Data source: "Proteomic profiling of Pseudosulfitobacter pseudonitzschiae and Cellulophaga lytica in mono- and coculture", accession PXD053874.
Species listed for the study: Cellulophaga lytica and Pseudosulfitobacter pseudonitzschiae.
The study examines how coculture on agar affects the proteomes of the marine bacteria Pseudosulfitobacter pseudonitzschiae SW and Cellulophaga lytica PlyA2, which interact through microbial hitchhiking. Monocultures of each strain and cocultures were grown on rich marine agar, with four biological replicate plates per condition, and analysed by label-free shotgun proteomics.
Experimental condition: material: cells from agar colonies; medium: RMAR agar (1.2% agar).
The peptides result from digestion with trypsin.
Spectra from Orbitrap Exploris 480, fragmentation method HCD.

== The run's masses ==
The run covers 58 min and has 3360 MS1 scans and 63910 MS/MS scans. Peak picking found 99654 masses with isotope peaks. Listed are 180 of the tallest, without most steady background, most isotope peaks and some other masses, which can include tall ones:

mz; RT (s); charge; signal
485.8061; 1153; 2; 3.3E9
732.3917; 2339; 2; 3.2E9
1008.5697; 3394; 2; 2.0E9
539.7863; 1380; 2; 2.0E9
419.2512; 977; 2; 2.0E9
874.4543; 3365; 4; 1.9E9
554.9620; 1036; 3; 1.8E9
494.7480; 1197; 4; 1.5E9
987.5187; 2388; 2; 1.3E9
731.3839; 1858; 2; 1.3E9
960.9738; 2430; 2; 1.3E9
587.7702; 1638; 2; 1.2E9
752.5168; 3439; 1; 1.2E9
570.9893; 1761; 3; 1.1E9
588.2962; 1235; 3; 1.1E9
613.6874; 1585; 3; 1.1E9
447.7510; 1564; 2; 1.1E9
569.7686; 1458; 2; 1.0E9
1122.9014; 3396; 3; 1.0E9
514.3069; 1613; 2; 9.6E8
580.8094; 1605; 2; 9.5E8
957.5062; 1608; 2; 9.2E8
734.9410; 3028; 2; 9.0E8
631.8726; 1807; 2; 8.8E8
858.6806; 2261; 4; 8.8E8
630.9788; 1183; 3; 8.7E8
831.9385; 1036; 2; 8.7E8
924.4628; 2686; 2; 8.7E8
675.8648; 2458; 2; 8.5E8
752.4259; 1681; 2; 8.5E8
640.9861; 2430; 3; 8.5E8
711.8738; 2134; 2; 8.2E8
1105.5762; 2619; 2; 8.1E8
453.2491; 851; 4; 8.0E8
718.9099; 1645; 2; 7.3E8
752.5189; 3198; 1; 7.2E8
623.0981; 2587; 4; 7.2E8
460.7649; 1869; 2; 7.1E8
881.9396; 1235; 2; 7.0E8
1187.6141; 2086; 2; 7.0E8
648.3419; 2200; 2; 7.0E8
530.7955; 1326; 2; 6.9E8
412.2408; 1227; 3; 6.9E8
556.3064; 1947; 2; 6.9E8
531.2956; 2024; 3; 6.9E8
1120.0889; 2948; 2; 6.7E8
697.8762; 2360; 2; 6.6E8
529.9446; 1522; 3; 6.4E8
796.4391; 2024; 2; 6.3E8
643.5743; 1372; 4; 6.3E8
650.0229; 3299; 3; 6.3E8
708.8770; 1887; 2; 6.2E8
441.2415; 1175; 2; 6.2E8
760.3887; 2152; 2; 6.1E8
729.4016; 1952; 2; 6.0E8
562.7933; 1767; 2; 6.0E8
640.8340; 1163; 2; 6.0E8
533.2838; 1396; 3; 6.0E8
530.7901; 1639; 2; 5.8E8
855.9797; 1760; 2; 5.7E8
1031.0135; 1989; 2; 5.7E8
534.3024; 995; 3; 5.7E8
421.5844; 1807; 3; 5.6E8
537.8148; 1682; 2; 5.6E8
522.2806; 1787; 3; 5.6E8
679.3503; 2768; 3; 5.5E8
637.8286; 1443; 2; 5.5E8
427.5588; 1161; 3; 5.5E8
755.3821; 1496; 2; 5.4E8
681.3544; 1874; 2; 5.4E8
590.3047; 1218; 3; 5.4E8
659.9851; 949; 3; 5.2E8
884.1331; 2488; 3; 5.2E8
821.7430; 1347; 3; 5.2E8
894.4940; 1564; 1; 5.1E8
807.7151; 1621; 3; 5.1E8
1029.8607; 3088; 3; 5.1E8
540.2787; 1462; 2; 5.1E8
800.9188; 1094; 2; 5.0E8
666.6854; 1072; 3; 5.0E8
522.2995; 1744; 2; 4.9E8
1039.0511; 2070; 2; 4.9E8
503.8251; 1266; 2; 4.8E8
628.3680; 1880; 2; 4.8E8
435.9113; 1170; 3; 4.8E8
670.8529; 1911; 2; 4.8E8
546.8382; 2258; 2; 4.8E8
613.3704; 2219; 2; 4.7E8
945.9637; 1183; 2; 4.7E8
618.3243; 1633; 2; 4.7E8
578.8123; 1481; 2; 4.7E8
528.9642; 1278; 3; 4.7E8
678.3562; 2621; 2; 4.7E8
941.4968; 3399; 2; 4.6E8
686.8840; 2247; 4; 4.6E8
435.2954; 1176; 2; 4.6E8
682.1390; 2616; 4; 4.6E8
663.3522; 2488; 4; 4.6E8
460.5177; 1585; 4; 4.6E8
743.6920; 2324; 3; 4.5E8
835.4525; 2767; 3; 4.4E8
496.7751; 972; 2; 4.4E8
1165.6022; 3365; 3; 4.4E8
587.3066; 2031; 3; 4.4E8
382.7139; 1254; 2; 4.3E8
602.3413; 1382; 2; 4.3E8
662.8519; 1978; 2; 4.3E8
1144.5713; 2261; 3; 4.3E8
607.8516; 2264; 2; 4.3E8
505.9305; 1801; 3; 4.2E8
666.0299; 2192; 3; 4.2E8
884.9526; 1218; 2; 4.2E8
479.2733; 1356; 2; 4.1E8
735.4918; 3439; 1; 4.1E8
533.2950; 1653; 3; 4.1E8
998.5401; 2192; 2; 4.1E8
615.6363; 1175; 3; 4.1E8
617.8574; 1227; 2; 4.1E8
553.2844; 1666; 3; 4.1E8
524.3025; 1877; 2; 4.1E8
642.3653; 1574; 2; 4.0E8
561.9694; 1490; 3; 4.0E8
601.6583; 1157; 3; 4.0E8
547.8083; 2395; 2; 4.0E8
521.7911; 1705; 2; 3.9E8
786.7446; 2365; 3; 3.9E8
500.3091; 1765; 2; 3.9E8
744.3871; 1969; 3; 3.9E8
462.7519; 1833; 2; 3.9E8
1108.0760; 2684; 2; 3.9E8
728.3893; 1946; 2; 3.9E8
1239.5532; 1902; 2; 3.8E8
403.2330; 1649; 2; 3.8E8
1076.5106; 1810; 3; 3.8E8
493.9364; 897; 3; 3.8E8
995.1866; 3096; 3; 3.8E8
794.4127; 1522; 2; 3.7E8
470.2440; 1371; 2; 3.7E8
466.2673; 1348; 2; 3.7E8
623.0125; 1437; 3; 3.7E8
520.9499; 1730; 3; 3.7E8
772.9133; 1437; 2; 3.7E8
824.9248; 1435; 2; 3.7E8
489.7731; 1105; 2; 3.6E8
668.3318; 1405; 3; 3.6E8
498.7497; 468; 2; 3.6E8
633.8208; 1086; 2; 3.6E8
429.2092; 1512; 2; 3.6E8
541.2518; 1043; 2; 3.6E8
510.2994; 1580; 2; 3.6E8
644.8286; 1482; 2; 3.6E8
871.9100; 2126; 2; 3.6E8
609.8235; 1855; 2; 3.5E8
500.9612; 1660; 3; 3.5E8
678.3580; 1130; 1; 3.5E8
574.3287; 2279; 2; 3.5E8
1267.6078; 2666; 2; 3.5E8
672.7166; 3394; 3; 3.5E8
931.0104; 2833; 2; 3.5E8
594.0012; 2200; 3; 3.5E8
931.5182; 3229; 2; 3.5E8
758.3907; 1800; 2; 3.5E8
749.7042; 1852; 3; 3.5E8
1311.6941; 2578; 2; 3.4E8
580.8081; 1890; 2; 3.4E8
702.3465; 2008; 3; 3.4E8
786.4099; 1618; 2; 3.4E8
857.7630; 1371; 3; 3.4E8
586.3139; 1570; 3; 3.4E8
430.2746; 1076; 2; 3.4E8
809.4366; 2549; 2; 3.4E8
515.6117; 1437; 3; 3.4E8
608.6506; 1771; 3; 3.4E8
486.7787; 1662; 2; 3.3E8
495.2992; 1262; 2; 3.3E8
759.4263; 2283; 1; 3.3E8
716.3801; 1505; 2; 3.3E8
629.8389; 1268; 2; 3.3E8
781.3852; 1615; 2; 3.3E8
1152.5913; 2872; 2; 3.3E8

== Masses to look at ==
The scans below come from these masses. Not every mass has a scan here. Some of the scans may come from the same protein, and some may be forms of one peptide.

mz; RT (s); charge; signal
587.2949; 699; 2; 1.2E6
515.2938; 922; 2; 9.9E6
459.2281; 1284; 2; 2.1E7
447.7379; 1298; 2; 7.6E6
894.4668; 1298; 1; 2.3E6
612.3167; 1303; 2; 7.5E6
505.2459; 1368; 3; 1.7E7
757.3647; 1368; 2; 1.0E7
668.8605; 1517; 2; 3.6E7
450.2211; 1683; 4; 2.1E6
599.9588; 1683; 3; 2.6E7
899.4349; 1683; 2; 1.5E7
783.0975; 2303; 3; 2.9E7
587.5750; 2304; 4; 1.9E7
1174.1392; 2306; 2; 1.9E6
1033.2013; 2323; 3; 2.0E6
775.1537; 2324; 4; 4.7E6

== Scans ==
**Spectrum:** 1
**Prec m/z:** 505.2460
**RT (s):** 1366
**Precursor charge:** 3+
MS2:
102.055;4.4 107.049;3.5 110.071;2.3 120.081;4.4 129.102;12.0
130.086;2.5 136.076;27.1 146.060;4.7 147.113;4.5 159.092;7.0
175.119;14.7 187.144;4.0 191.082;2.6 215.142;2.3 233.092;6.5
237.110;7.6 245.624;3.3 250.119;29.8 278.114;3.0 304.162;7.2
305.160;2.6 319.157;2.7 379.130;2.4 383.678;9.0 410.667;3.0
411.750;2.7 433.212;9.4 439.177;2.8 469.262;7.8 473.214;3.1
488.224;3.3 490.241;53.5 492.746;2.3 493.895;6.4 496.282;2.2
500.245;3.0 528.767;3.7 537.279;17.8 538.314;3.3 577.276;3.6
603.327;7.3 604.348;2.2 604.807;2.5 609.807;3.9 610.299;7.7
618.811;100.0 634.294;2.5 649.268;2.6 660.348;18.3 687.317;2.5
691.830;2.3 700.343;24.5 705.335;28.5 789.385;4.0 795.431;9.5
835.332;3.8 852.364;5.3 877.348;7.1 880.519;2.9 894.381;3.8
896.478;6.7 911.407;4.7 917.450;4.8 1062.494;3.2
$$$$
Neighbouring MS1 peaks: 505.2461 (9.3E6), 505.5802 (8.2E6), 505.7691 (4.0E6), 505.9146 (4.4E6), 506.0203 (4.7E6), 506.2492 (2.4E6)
First choice: NYYRQEGIWER (99%)
Protein: Peptidase M15B and M15C DD-carboxypeptidase VanY/endolysin (Celly_0615, F0RAQ7)
Identified fragments:
mz,ion
102.055,imm. E
136.076,imm. Y
159.092,imm. W
175.119,y1
237.110,y3-17(2+)
245.624,y3(2+)
250.119,a2
278.114,b2
304.162,y2
473.214,y3-17
490.241,y3
528.767,y8-17(2+)
537.279,y8(2+)
577.276,internal-YRQE
603.327,y4
609.807,y9-18(2+)
610.299,y9-17(2+)
618.811,y9(2+)
660.348,y5
691.830,y10-17(2+)
700.343,y10(2+)
789.385,y6
894.381,b7-17
911.407,b7
917.450,y7

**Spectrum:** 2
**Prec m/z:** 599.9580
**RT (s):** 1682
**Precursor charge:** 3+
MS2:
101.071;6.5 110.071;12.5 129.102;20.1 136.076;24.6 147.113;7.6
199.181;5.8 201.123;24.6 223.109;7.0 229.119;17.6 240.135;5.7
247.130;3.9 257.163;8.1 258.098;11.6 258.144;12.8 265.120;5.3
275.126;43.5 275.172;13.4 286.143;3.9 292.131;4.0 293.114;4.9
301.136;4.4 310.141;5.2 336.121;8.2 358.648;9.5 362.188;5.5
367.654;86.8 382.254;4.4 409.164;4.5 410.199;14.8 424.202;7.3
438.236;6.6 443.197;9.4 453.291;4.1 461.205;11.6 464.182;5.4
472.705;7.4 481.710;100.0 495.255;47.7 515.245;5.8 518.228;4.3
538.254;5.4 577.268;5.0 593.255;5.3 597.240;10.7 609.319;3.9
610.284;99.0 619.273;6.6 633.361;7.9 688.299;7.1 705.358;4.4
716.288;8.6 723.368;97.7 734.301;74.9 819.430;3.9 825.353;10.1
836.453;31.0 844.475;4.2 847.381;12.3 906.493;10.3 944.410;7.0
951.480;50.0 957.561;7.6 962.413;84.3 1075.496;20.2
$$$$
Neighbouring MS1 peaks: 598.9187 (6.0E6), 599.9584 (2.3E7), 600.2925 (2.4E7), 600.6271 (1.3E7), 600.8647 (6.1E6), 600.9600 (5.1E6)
First choice: HHWGTDIDIIDGYQK (99%)
Protein: Peptidase M15B and M15C DD-carboxypeptidase VanY/endolysin (Celly_0615, F0RAQ7)
Identified fragments:
mz,ion
101.071,imm. Q
110.071,imm. H
129.102,y1-18
136.076,imm. Y
147.113,y1
201.123,internal-DI-28
229.119,internal-DI
247.130,a2
257.163,y2-18
258.144,y2-17
275.126,b2
275.172,y2
286.143,internal-IDG
292.131,internal-YQ
301.136,b5-18(2+)
310.141,b5(2+)
336.121,internal-DGY
358.648,b6-18(2+)
362.188,y6(2+)
367.654,b6(2+)
438.236,y3
443.197,b3-18
461.205,b3
464.182,internal-DGYQ
472.705,b8-18(2+)
481.710,b8(2+)
495.255,y4
518.228,b4
538.254,b9(2+)
593.255,y5-17
610.284,y5
619.273,b5
705.358,y6-18
716.288,b6-18
723.368,y6
734.301,b6
819.430,y7-17
836.453,y7
847.381,b7
944.410,b8-18
951.480,y8
962.413,b8
1075.496,b9

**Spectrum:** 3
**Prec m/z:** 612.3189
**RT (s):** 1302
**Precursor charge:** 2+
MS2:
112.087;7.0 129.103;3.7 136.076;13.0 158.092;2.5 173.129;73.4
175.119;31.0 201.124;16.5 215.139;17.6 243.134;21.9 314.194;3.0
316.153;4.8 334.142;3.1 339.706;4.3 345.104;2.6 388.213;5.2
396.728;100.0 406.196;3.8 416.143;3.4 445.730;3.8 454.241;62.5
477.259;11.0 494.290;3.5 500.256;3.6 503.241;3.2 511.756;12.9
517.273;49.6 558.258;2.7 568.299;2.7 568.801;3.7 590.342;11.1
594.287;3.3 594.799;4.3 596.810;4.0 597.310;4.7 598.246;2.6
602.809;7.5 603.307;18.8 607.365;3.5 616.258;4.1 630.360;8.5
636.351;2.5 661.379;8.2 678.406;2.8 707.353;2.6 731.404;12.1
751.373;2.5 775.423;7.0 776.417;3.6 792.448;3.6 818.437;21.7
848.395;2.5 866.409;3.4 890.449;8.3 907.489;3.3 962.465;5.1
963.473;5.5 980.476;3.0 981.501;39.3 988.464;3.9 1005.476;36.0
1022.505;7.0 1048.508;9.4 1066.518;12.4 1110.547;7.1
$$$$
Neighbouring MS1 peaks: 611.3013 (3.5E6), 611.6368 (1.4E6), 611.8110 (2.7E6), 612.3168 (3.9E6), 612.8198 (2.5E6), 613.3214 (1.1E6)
First choice: IEYSTIPGTSR (99%)
Protein: Peptidase M15B and M15C DD-carboxypeptidase VanY/endolysin (Celly_0615, F0RAQ7)
Identified fragments:
mz,ion
112.087,imm. R-17
136.076,imm. Y
158.092,y1-17
175.119,y1
215.139,a2
243.134,b2
406.196,b3
517.273,y5
594.287,b5
603.307,precursor-18(2+)
630.360,y6
707.353,b6
731.404,y7
818.437,y8
981.501,y9
1110.547,y10

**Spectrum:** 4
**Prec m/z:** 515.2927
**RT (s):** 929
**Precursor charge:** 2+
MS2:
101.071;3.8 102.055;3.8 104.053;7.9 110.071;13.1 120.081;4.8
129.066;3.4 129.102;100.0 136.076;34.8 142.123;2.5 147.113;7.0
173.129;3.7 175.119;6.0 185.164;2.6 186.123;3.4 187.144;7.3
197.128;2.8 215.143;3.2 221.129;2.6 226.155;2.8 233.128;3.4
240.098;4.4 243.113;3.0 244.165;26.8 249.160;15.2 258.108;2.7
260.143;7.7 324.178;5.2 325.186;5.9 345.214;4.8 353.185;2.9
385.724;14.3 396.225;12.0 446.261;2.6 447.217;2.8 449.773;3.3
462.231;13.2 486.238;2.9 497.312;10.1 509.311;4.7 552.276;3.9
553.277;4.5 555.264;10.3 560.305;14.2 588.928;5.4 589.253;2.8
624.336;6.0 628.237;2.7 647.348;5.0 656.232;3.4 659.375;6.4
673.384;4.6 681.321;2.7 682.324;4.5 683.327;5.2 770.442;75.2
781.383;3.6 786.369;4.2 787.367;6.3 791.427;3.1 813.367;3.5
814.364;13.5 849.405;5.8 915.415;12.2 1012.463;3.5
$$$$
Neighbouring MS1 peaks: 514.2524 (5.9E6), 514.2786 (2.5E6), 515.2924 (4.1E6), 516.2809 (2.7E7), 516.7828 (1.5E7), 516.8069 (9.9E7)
First choice: MKPLNAIDK (99%)
Protein: Peptidase M15B and M15C DD-carboxypeptidase VanY/endolysin (Celly_0615, F0RAQ7)
Identified fragments:
mz,ion
104.053,imm. M
129.102,y1-18
147.113,y1
243.113,b2-17
260.143,b2
325.186,internal-PLN
385.724,y7(2+)
396.225,internal-PLNA
446.261,y4
449.773,y8(2+)
509.311,internal-PLNAI
560.305,y5
624.336,internal-PLNAID
673.384,y6
770.442,y7
Probable co-eluting peptide: YIQDEYHPYSDGKSAER, charge 4, m/z 515.24; its peaks: y1 175.119, y4 462.231, y6 647.348, y8 849.405, y9 1012.463

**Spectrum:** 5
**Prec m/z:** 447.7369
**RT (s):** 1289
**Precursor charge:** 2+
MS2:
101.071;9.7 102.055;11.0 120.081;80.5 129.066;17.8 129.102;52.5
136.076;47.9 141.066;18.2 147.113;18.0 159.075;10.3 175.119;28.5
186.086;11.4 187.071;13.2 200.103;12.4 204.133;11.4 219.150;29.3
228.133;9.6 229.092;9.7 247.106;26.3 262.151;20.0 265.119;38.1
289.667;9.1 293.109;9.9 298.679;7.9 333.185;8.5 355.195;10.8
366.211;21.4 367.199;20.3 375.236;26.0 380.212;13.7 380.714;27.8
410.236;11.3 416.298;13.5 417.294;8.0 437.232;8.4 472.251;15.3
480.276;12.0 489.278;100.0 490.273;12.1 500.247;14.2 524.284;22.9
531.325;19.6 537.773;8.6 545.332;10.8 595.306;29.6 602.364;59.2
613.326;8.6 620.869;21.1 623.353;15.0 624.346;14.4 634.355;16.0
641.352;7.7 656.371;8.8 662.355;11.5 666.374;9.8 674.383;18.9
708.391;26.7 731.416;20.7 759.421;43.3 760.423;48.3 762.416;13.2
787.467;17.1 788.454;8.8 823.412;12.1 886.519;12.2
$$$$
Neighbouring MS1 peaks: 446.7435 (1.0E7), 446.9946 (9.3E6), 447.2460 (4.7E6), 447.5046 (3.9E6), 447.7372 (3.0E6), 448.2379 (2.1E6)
First choice: ADIDLYGK (90%)
Protein: Peptidase M15B and M15C DD-carboxypeptidase VanY/endolysin (Celly_0615, F0RAQ7)
Identified fragments:
mz,ion
129.102,y1-18
136.076,imm. Y
147.113,y1
159.075,a2
187.071,b2
204.133,y2
367.199,y3
480.276,y4
595.306,y5
708.391,y6
823.412,y7

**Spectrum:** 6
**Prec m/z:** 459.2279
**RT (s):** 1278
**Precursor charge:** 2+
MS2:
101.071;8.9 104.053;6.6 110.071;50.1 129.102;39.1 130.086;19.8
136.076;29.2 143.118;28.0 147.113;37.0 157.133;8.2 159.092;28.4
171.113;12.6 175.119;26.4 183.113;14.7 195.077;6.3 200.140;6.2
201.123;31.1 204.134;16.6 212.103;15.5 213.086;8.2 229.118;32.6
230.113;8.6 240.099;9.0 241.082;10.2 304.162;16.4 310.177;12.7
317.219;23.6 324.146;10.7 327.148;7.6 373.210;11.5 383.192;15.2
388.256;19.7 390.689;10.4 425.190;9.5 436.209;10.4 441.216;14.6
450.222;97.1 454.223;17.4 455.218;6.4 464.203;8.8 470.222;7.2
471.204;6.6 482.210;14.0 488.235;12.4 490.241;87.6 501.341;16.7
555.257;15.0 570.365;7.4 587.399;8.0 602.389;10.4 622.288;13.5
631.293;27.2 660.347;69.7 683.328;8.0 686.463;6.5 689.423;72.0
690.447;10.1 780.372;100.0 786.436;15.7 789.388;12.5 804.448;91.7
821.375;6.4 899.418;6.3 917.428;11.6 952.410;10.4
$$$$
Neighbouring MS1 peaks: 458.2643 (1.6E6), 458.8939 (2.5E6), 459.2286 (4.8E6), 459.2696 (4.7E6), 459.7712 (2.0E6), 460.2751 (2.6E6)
Against scan 1, this peptide measures about 596.27 Da lighter. Recurring here: scan 1's y1, y2, y3, y5 and y6.
First choice: QEGIWER (99%)
Protein: Peptidase M15B and M15C DD-carboxypeptidase VanY/endolysin (Celly_0615, F0RAQ7)
Identified fragments:
mz,ion
101.071,a1
159.092,imm. W
175.119,y1
230.113,a2
240.099,b2-18
241.082,b2-17
304.162,y2
450.222,precursor-18(2+)
490.241,y3
660.347,y5
789.388,y6
Probable co-eluting peptide: IDSTLALGK, charge 2, m/z 459.27; its peaks: y1 147.113, y2 204.134, b2 229.118, y3 317.219, y4 388.256, y5 501.341, y6 602.389, y7 689.423, y8 804.448

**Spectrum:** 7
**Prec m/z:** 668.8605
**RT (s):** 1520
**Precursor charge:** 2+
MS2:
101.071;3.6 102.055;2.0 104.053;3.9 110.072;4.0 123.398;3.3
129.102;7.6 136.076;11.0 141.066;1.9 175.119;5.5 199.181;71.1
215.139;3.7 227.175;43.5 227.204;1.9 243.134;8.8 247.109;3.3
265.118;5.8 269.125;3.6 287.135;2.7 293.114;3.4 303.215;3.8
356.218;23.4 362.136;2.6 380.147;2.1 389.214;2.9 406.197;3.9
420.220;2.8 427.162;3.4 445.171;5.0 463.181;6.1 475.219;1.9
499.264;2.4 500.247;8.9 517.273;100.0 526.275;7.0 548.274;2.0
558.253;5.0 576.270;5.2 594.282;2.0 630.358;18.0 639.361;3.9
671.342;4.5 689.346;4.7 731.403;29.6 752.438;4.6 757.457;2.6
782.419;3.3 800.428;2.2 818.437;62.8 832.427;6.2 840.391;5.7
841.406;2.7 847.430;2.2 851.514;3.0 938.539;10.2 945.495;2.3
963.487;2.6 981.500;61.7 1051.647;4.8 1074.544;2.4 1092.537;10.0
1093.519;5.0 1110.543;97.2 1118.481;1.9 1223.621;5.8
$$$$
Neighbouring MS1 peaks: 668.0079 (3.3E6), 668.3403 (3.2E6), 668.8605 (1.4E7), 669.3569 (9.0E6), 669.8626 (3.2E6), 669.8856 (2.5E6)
Compared with scan 3, the neutral mass is about 113.08 Da heavier. Shared peaks include scan 3's y1, y5, y6, y7, y8, y9 and y10. Shifted by that mass: scan 3's b2 to 356.218 (b3 here).
First choice: IIEYSTIPGTSR (99%)
Protein: Peptidase M15B and M15C DD-carboxypeptidase VanY/endolysin (Celly_0615, F0RAQ7)
Identified fragments:
mz,ion
102.055,imm. E
136.076,imm. Y
175.119,y1
199.181,a2
215.139,internal-TI
227.175,b2
243.134,internal-IE
265.118,internal-EY-28
293.114,internal-EY
356.218,b3
362.136,internal-EYS-18
380.147,internal-EYS
406.197,internal-IEY
420.220,y4
499.264,y5-18
500.247,y5-17
517.273,y5
630.358,y6
689.346,b6-18
731.403,y7
800.428,y8-18
818.437,y8
963.487,y9-18
981.500,y9
1092.537,y10-18
1093.519,y10-17
1110.543,y10
1223.621,y11
Probable co-eluting peptide: GTQLSVLLHGQGK, charge 2, m/z 669.38; its peaks: b3 287.135, y4 389.214, y5 526.275, y6 639.361, y7 752.438, y8 851.514, y9 938.539

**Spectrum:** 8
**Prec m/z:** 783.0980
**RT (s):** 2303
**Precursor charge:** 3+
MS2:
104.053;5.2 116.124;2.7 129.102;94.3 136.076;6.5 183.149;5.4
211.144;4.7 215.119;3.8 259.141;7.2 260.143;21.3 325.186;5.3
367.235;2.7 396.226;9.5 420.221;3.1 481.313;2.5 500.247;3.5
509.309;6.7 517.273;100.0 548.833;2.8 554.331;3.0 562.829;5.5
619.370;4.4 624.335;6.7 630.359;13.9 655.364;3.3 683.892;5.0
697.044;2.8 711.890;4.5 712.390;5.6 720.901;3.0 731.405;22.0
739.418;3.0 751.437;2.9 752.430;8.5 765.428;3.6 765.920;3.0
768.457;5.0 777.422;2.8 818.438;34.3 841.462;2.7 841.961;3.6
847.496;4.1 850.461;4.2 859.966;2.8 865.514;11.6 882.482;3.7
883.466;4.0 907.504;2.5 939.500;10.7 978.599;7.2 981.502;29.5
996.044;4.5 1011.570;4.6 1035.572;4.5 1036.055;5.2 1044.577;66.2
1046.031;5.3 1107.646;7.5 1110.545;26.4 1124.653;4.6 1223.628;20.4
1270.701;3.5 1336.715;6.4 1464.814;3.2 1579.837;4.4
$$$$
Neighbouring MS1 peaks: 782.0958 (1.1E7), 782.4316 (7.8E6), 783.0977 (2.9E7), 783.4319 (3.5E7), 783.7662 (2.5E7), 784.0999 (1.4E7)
Relative to scan 7, the neutral mass is about 1010.57 Da heavier. Shared peaks include that scan's y4, y5, y6, y7, y8, y9, y10 and y11.
First choice: MKPLNAIDKIIEYSTIPGTSR (99%)
Protein: Peptidase M15B and M15C DD-carboxypeptidase VanY/endolysin (Celly_0615, F0RAQ7)
Identified fragments:
mz,ion
104.053,imm. M
136.076,imm. Y
183.149,internal-PL-28
211.144,internal-PL
259.141,y5(2+)
260.143,b2
325.186,internal-PLN
396.226,internal-PLNA
420.221,y4
500.247,y5-17
509.309,internal-PLNAI
517.273,y5
562.829,b10(2+)
619.370,b11(2+)
624.335,internal-PLNAID
630.359,y6
655.364,b6
683.892,b12(2+)
731.405,y7
739.418,y20(3+)
765.428,b13(2+)
777.422,precursor-17(3+)
818.438,y8
850.461,b15-18(2+)
882.482,y16(2+)
883.466,b8
939.500,y17(2+)
981.502,y9
996.044,y18(2+)
1011.570,b9
1035.572,y19-18(2+)
1036.055,y19-17(2+)
1044.577,y19(2+)
1110.545,y10
1124.653,b10
1223.628,y11
1336.715,y12
1464.814,y13
1579.837,y14

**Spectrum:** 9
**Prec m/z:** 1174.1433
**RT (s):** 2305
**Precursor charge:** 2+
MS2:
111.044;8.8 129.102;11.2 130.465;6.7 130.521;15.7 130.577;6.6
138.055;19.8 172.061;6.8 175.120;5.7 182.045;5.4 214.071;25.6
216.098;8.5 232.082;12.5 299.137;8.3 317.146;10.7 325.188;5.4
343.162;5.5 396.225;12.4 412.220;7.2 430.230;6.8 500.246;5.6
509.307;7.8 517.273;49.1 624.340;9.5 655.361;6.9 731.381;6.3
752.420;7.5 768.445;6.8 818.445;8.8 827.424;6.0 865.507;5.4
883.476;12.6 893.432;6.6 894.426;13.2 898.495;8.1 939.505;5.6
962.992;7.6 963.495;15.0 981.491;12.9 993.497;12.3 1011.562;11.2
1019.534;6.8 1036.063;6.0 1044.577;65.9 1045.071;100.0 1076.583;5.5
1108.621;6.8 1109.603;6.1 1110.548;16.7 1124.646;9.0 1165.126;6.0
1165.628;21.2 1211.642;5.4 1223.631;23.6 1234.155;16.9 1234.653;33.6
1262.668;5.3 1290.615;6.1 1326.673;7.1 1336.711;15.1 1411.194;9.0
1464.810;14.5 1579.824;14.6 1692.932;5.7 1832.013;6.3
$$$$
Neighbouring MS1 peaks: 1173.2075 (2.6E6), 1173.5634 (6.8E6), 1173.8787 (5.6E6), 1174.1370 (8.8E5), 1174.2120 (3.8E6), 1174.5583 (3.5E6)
The same neutral mass as scan 8, at another charge and at about the same time. The peaks in common include scan 8's y9, y10, y11, y12, y13, y14, y17(2+) and y19(2+).
First choice: MKPLNAIDKIIEYSTIPGTSR (99%)
Protein: Peptidase M15B and M15C DD-carboxypeptidase VanY/endolysin (Celly_0615, F0RAQ7)
Identified fragments:
mz,ion
175.120,y1
325.188,internal-PLN
343.162,internal-PGTS
396.225,internal-PLNA
500.246,y5-17
509.307,internal-PLNAI
517.273,y5
624.340,internal-PLNAID
655.361,b6
768.445,b7
818.445,y8
883.476,b8
939.505,y17(2+)
963.495,y9-18
981.491,y9
1011.562,b9
1036.063,y19-17(2+)
1044.577,y19(2+)
1045.071,y19(2+)+i
1108.621,y20(2+)
1110.548,y10
1124.646,b10
1165.126,precursor-18(2+)
1165.628,precursor-17(2+)
1223.631,y11
1336.711,y12
1464.810,y13
1579.824,y14
1692.932,y15

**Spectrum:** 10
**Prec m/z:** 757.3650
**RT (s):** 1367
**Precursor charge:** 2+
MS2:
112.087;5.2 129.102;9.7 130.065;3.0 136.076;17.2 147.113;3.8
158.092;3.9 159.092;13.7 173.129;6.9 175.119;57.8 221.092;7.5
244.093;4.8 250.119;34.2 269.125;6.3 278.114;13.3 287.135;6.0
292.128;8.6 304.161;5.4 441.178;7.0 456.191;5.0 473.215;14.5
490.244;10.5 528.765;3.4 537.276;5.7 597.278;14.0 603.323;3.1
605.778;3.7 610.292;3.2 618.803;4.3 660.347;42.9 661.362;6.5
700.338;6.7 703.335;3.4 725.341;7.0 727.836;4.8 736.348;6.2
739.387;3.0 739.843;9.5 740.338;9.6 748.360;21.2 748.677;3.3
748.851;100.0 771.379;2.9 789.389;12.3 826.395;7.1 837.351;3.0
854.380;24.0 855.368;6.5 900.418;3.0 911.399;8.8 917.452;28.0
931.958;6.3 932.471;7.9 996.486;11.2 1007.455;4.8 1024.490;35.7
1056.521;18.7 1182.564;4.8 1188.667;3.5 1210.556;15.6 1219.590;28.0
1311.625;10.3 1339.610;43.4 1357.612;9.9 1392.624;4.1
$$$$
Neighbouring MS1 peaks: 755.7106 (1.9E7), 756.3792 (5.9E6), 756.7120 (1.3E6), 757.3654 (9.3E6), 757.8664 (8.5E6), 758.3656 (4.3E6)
Same neutral mass as scan 1, at another charge and at about the same time. The peaks in common include scan 1's y3, y4, y5, y6, y7, y8(2+), y9(2+) and y10(2+).
First choice: NYYRQEGIWER (99%)
Protein: Peptidase M15B and M15C DD-carboxypeptidase VanY/endolysin (Celly_0615, F0RAQ7)
Identified fragments:
mz,ion
112.087,imm. R-17
136.076,imm. Y
158.092,y1-17
159.092,imm. W
175.119,y1
250.119,a2
278.114,b2
287.135,y2-17
304.161,y2
441.178,b3
473.215,y3-17
490.244,y3
528.765,y8-17(2+)
537.276,y8(2+)
597.278,b4
603.323,y4
605.778,b9(2+)
610.292,y9-17(2+)
618.803,y9(2+)
660.347,y5
700.338,y10(2+)
725.341,b5
748.360,precursor-18(2+)
748.851,precursor-17(2+)
771.379,y6-18
789.389,y6
837.351,b6-17
854.380,b6
900.418,y7-17
911.399,b7
917.452,y7
996.486,a8
1007.455,b8-17
1024.490,b8
1056.521,y8-17
1182.564,a9
1210.556,b9
1219.590,y9-17
1339.610,b10

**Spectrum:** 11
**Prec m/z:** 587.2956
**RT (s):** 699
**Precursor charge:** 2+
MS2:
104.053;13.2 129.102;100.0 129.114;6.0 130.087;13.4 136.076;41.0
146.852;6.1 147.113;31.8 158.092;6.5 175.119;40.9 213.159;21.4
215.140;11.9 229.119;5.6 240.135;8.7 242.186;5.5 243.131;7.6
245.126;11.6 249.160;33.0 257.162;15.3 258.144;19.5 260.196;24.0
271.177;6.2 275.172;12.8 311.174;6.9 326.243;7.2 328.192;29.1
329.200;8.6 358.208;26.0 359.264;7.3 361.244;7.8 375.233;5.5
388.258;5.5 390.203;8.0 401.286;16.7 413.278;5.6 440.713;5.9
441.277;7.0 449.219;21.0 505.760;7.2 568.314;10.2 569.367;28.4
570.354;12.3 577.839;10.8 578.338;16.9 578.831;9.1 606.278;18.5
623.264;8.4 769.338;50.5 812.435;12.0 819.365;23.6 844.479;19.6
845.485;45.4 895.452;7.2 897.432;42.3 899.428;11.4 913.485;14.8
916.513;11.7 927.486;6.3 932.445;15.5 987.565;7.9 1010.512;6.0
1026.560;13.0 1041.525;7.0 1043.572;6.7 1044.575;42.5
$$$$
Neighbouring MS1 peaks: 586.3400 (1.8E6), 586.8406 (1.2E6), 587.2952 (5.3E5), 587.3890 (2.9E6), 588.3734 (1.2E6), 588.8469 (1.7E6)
First choice: YLKYTDDQK (99%)
Protein: Peptidase M15B and M15C DD-carboxypeptidase VanY/endolysin (Celly_0615, F0RAQ7)
Identified fragments:
mz,ion
129.102,y1-18
130.087,y1-17
136.076,imm. Y
147.113,y1
249.160,a2
258.144,y2-17
275.172,y2
390.203,y3
440.713,y7-17(2+)
449.219,y7(2+)
505.760,y8(2+)
568.314,b4
606.278,y5
769.338,y6
897.432,y7
899.428,b7
1010.512,y8
Probable co-eluting peptide: KGAAPVTADTIK, charge 2, m/z 586.34; its peaks: b3 257.162, y2 260.196, y3 361.244, y8 844.479, y11 1043.572

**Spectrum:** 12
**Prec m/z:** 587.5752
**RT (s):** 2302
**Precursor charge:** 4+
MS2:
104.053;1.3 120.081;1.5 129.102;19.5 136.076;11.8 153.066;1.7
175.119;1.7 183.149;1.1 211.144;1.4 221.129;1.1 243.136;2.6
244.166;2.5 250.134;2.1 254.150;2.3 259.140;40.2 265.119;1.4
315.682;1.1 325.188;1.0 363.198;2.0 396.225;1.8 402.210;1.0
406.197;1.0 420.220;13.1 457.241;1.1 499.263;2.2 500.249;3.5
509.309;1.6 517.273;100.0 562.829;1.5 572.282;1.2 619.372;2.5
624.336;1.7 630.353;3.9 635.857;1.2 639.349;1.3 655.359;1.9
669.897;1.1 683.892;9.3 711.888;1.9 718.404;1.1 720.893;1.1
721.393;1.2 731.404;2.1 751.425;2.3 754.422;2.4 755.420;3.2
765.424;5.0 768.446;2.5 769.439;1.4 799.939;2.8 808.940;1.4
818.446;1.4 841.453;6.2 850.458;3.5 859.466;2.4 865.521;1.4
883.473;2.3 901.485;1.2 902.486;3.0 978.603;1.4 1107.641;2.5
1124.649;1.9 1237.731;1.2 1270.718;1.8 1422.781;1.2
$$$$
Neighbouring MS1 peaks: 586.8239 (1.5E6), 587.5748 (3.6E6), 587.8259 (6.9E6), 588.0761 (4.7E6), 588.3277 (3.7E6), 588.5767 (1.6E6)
Same neutral mass as scan 9, in a different charge state and at about the same time. Recurring here: that scan's b6, b7, b8, b10, y1 and y5.
First choice: MKPLNAIDKIIEYSTIPGTSR (98%)
Protein: Peptidase M15B and M15C DD-carboxypeptidase VanY/endolysin (Celly_0615, F0RAQ7)
Identified fragments:
mz,ion
104.053,imm. M
136.076,imm. Y
175.119,y1
183.149,internal-PL-28
211.144,internal-PL
243.136,internal-IE
250.134,y5-18(2+)
259.140,y5(2+)
315.682,y6(2+)
325.188,internal-PLN
363.198,y3
396.225,internal-PLNA
402.210,y4-18
406.197,internal-IEY
420.220,y4
499.263,y5-18
500.249,y5-17
509.309,internal-PLNAI
517.273,y5
562.829,b10(2+)
619.372,b11(2+)
624.336,internal-PLNAID
630.353,y6
655.359,b6
683.892,b12(2+)
731.404,y7
751.425,b7-17
765.424,b13(2+)
768.446,b7
799.939,b14-18(2+)
808.940,b14(2+)
850.458,b15-18(2+)
859.466,b15(2+)
883.473,b8
1124.649,b10
1237.731,b11

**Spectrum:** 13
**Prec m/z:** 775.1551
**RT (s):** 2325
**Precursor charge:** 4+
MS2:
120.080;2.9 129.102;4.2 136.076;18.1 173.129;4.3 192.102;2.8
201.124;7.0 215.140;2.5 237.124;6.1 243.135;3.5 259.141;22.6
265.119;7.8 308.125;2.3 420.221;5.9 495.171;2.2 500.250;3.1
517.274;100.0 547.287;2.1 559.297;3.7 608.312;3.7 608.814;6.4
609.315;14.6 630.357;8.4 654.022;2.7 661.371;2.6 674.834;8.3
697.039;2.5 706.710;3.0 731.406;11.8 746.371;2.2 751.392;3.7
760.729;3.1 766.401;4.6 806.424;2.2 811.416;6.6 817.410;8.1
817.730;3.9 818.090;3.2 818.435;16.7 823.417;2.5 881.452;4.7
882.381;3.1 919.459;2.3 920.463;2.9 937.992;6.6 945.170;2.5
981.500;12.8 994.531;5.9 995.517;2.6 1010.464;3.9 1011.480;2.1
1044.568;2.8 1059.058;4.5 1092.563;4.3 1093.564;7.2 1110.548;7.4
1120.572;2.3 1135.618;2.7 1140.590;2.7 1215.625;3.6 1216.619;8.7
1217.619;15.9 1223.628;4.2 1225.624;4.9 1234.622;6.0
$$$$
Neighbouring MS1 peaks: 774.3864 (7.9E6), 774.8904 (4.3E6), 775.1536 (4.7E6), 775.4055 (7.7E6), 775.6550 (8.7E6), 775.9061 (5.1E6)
Against scan 8, this peptide measures about 750.32 Da heavier. Recurring here: scan 8's y5(2+), y6, y7, y8, y9, y10, y11 and y19(2+). Shifted by that mass, divided by the ion's charge: that scan's b2 to 1010.464 (b8 here), b10(2+) to 937.992 (b16(2+) here), b11(2+) to 994.531 (b17(2+) here), b12(2+) to 1059.058 (b18(2+) here), b13(2+) to 1140.590 (b19(2+) here).
First choice: YTDDQKMKPLNAIDKIIEYSTIPGTSR (99%)
Protein: Peptidase M15B and M15C DD-carboxypeptidase VanY/endolysin (Celly_0615, F0RAQ7)
Identified fragments:
mz,ion
136.076,imm. Y
215.140,internal-TI
237.124,a2
243.135,internal-IE
259.141,y5(2+)
265.119,b2
420.221,y4
495.171,b4
500.250,y5-17
517.274,y5
630.357,y6
731.406,y7
760.729,b19(3+)
817.410,b14(2+)
818.435,y8
823.417,b21(3+)
881.452,b15(2+)
882.381,b7
937.992,b16(2+)
945.170,y25(3+)
981.500,y9
994.531,b17(2+)
1010.464,b8
1044.568,y19(2+)
1059.058,b18(2+)
1110.548,y10
1140.590,b19(2+)
1223.628,y11
1225.624,b21-18(2+)
1234.622,b21(2+)

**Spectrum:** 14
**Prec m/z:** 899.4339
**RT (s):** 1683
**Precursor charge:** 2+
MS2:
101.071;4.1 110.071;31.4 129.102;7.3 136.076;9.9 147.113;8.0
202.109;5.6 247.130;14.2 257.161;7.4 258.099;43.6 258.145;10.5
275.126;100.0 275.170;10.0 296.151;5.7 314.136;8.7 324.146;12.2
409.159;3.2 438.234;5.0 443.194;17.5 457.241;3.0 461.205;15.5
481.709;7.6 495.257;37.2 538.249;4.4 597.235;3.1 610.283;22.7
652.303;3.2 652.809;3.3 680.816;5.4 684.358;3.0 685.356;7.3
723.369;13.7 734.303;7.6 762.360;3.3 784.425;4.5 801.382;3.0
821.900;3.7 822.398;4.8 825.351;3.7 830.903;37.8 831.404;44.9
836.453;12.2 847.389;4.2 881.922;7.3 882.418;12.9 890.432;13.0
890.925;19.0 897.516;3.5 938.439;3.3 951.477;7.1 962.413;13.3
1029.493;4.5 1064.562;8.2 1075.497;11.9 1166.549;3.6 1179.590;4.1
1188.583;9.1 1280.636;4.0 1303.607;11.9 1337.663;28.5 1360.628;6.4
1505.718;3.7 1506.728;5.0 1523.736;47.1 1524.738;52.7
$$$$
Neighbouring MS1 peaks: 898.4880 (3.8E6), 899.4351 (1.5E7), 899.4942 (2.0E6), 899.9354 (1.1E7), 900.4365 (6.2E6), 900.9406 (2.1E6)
Same neutral mass as scan 2, at another charge and at about the same time. Recurring here: that scan's y1, y2, y3, y4, y5, y6, y7 and y8.
First choice: HHWGTDIDIIDGYQK (99%)
Protein: Peptidase M15B and M15C DD-carboxypeptidase VanY/endolysin (Celly_0615, F0RAQ7)
Identified fragments:
mz,ion
101.071,imm. Q
110.071,imm. H
129.102,y1-18
136.076,imm. Y
147.113,y1
247.130,a2
257.161,y2-18
258.145,y2-17
275.126,b2
275.170,y2
296.151,internal-HW-28
324.146,internal-HW
438.234,y3
443.194,b3-18
461.205,b3
481.709,b8(2+)
495.257,y4
538.249,b9(2+)
610.283,y5
652.303,b11(2+)
652.809,b11(2+)+i
680.816,b12(2+)
723.369,y6
734.303,b6
821.900,y14-18(2+)
822.398,y14-18(2+)+i
830.903,y14(2+)
831.404,y14(2+)+i
836.453,y7
847.389,b7
890.432,precursor-18(2+)
890.925,precursor-17(2+)
951.477,y8
962.413,b8
1064.562,y9
1075.497,b9
1179.590,y10
1188.583,b10
1280.636,y11
1303.607,b11
1337.663,y12
1360.628,b12
1505.718,y13-18
1506.728,y13-18+i
1523.736,y13
1524.738,y13+i

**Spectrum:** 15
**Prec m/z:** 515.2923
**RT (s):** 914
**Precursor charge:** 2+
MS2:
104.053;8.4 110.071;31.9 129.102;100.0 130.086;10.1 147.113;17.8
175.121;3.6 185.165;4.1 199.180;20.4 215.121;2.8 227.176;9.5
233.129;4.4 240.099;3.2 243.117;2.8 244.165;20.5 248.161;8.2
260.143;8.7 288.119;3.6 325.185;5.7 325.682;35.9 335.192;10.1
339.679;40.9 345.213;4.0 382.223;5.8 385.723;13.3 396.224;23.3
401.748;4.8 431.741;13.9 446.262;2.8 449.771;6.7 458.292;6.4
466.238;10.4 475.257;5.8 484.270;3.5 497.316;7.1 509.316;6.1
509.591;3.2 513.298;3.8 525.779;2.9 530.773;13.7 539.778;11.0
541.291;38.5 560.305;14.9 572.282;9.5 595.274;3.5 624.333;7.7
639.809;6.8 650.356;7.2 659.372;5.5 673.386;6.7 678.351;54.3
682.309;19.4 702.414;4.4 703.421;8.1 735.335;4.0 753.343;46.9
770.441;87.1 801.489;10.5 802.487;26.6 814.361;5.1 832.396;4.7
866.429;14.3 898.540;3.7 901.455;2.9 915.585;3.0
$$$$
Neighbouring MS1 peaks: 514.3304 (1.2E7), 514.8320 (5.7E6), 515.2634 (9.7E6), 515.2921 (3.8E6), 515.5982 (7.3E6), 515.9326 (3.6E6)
Same precursor as scan 4 and at about the same time. Recurring here: that scan's b2, y1, y4, y5, y6, y7, y7(2+) and y8(2+).
First choice: MKPLNAIDK (99%)
Protein: Peptidase M15B and M15C DD-carboxypeptidase VanY/endolysin (Celly_0615, F0RAQ7)
Identified fragments:
mz,ion
104.053,imm. M
129.102,y1-18
130.086,y1-17
147.113,y1
215.121,y4-17(2+)
243.117,b2-17
260.143,b2
325.185,internal-PLN
385.723,y7(2+)
396.224,internal-PLNA
446.262,y4
449.771,y8(2+)
560.305,y5
624.333,internal-PLNAID
673.386,y6
770.441,y7
898.540,y8
Probable co-eluting peptide: RPVMGHIASEMSTK, charge 3, m/z 515.26; its peaks: y2 248.161, y3 335.192, b4 484.270, b5 541.291, y5 595.274, b6 678.351, y6 682.309, y7 753.343, y8 866.429

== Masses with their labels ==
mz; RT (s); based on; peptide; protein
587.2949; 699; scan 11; YLKYTDDQK; Peptidase M15B and M15C DD-carboxypeptidase VanY/endolysin (F0RAQ7)
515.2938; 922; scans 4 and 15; MKPLNAIDK; Peptidase M15B and M15C DD-carboxypeptidase VanY/endolysin (F0RAQ7)
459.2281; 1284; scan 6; QEGIWER; Peptidase M15B and M15C DD-carboxypeptidase VanY/endolysin (F0RAQ7)
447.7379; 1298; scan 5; ADIDLYGK; Peptidase M15B and M15C DD-carboxypeptidase VanY/endolysin (F0RAQ7)
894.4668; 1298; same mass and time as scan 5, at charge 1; ADIDLYGK; Peptidase M15B and M15C DD-carboxypeptidase VanY/endolysin (F0RAQ7)
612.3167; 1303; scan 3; IEYSTIPGTSR; Peptidase M15B and M15C DD-carboxypeptidase VanY/endolysin (F0RAQ7)
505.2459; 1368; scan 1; NYYRQEGIWER; Peptidase M15B and M15C DD-carboxypeptidase VanY/endolysin (F0RAQ7)
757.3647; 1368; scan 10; NYYRQEGIWER; Peptidase M15B and M15C DD-carboxypeptidase VanY/endolysin (F0RAQ7)
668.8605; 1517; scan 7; IIEYSTIPGTSR; Peptidase M15B and M15C DD-carboxypeptidase VanY/endolysin (F0RAQ7)
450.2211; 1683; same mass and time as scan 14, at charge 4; HHWGTDIDIIDGYQK; Peptidase M15B and M15C DD-carboxypeptidase VanY/endolysin (F0RAQ7)
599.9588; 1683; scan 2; HHWGTDIDIIDGYQK; Peptidase M15B and M15C DD-carboxypeptidase VanY/endolysin (F0RAQ7)
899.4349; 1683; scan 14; HHWGTDIDIIDGYQK; Peptidase M15B and M15C DD-carboxypeptidase VanY/endolysin (F0RAQ7)
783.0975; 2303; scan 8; MKPLNAIDKIIEYSTIPGTSR; Peptidase M15B and M15C DD-carboxypeptidase VanY/endolysin (F0RAQ7)
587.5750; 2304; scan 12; MKPLNAIDKIIEYSTIPGTSR; Peptidase M15B and M15C DD-carboxypeptidase VanY/endolysin (F0RAQ7)
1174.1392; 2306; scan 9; MKPLNAIDKIIEYSTIPGTSR; Peptidase M15B and M15C DD-carboxypeptidase VanY/endolysin (F0RAQ7)
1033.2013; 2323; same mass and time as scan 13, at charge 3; YTDDQKMKPLNAIDKIIEYSTIPGTSR; Peptidase M15B and M15C DD-carboxypeptidase VanY/endolysin (F0RAQ7)
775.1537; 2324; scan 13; YTDDQKMKPLNAIDKIIEYSTIPGTSR; Peptidase M15B and M15C DD-carboxypeptidase VanY/endolysin (F0RAQ7)

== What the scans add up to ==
- Scans 1, 2, 3, 4, 5, 6, 7, 8, 9, 10, 11, 12, 13, 14 and 15: 10 peptides of Peptidase M15B and M15C DD-carboxypeptidase VanY/endolysin (Celly_0615, F0RAQ7). These scans cover residues 44-51, 85-95 and 97-141 of its 248 residues.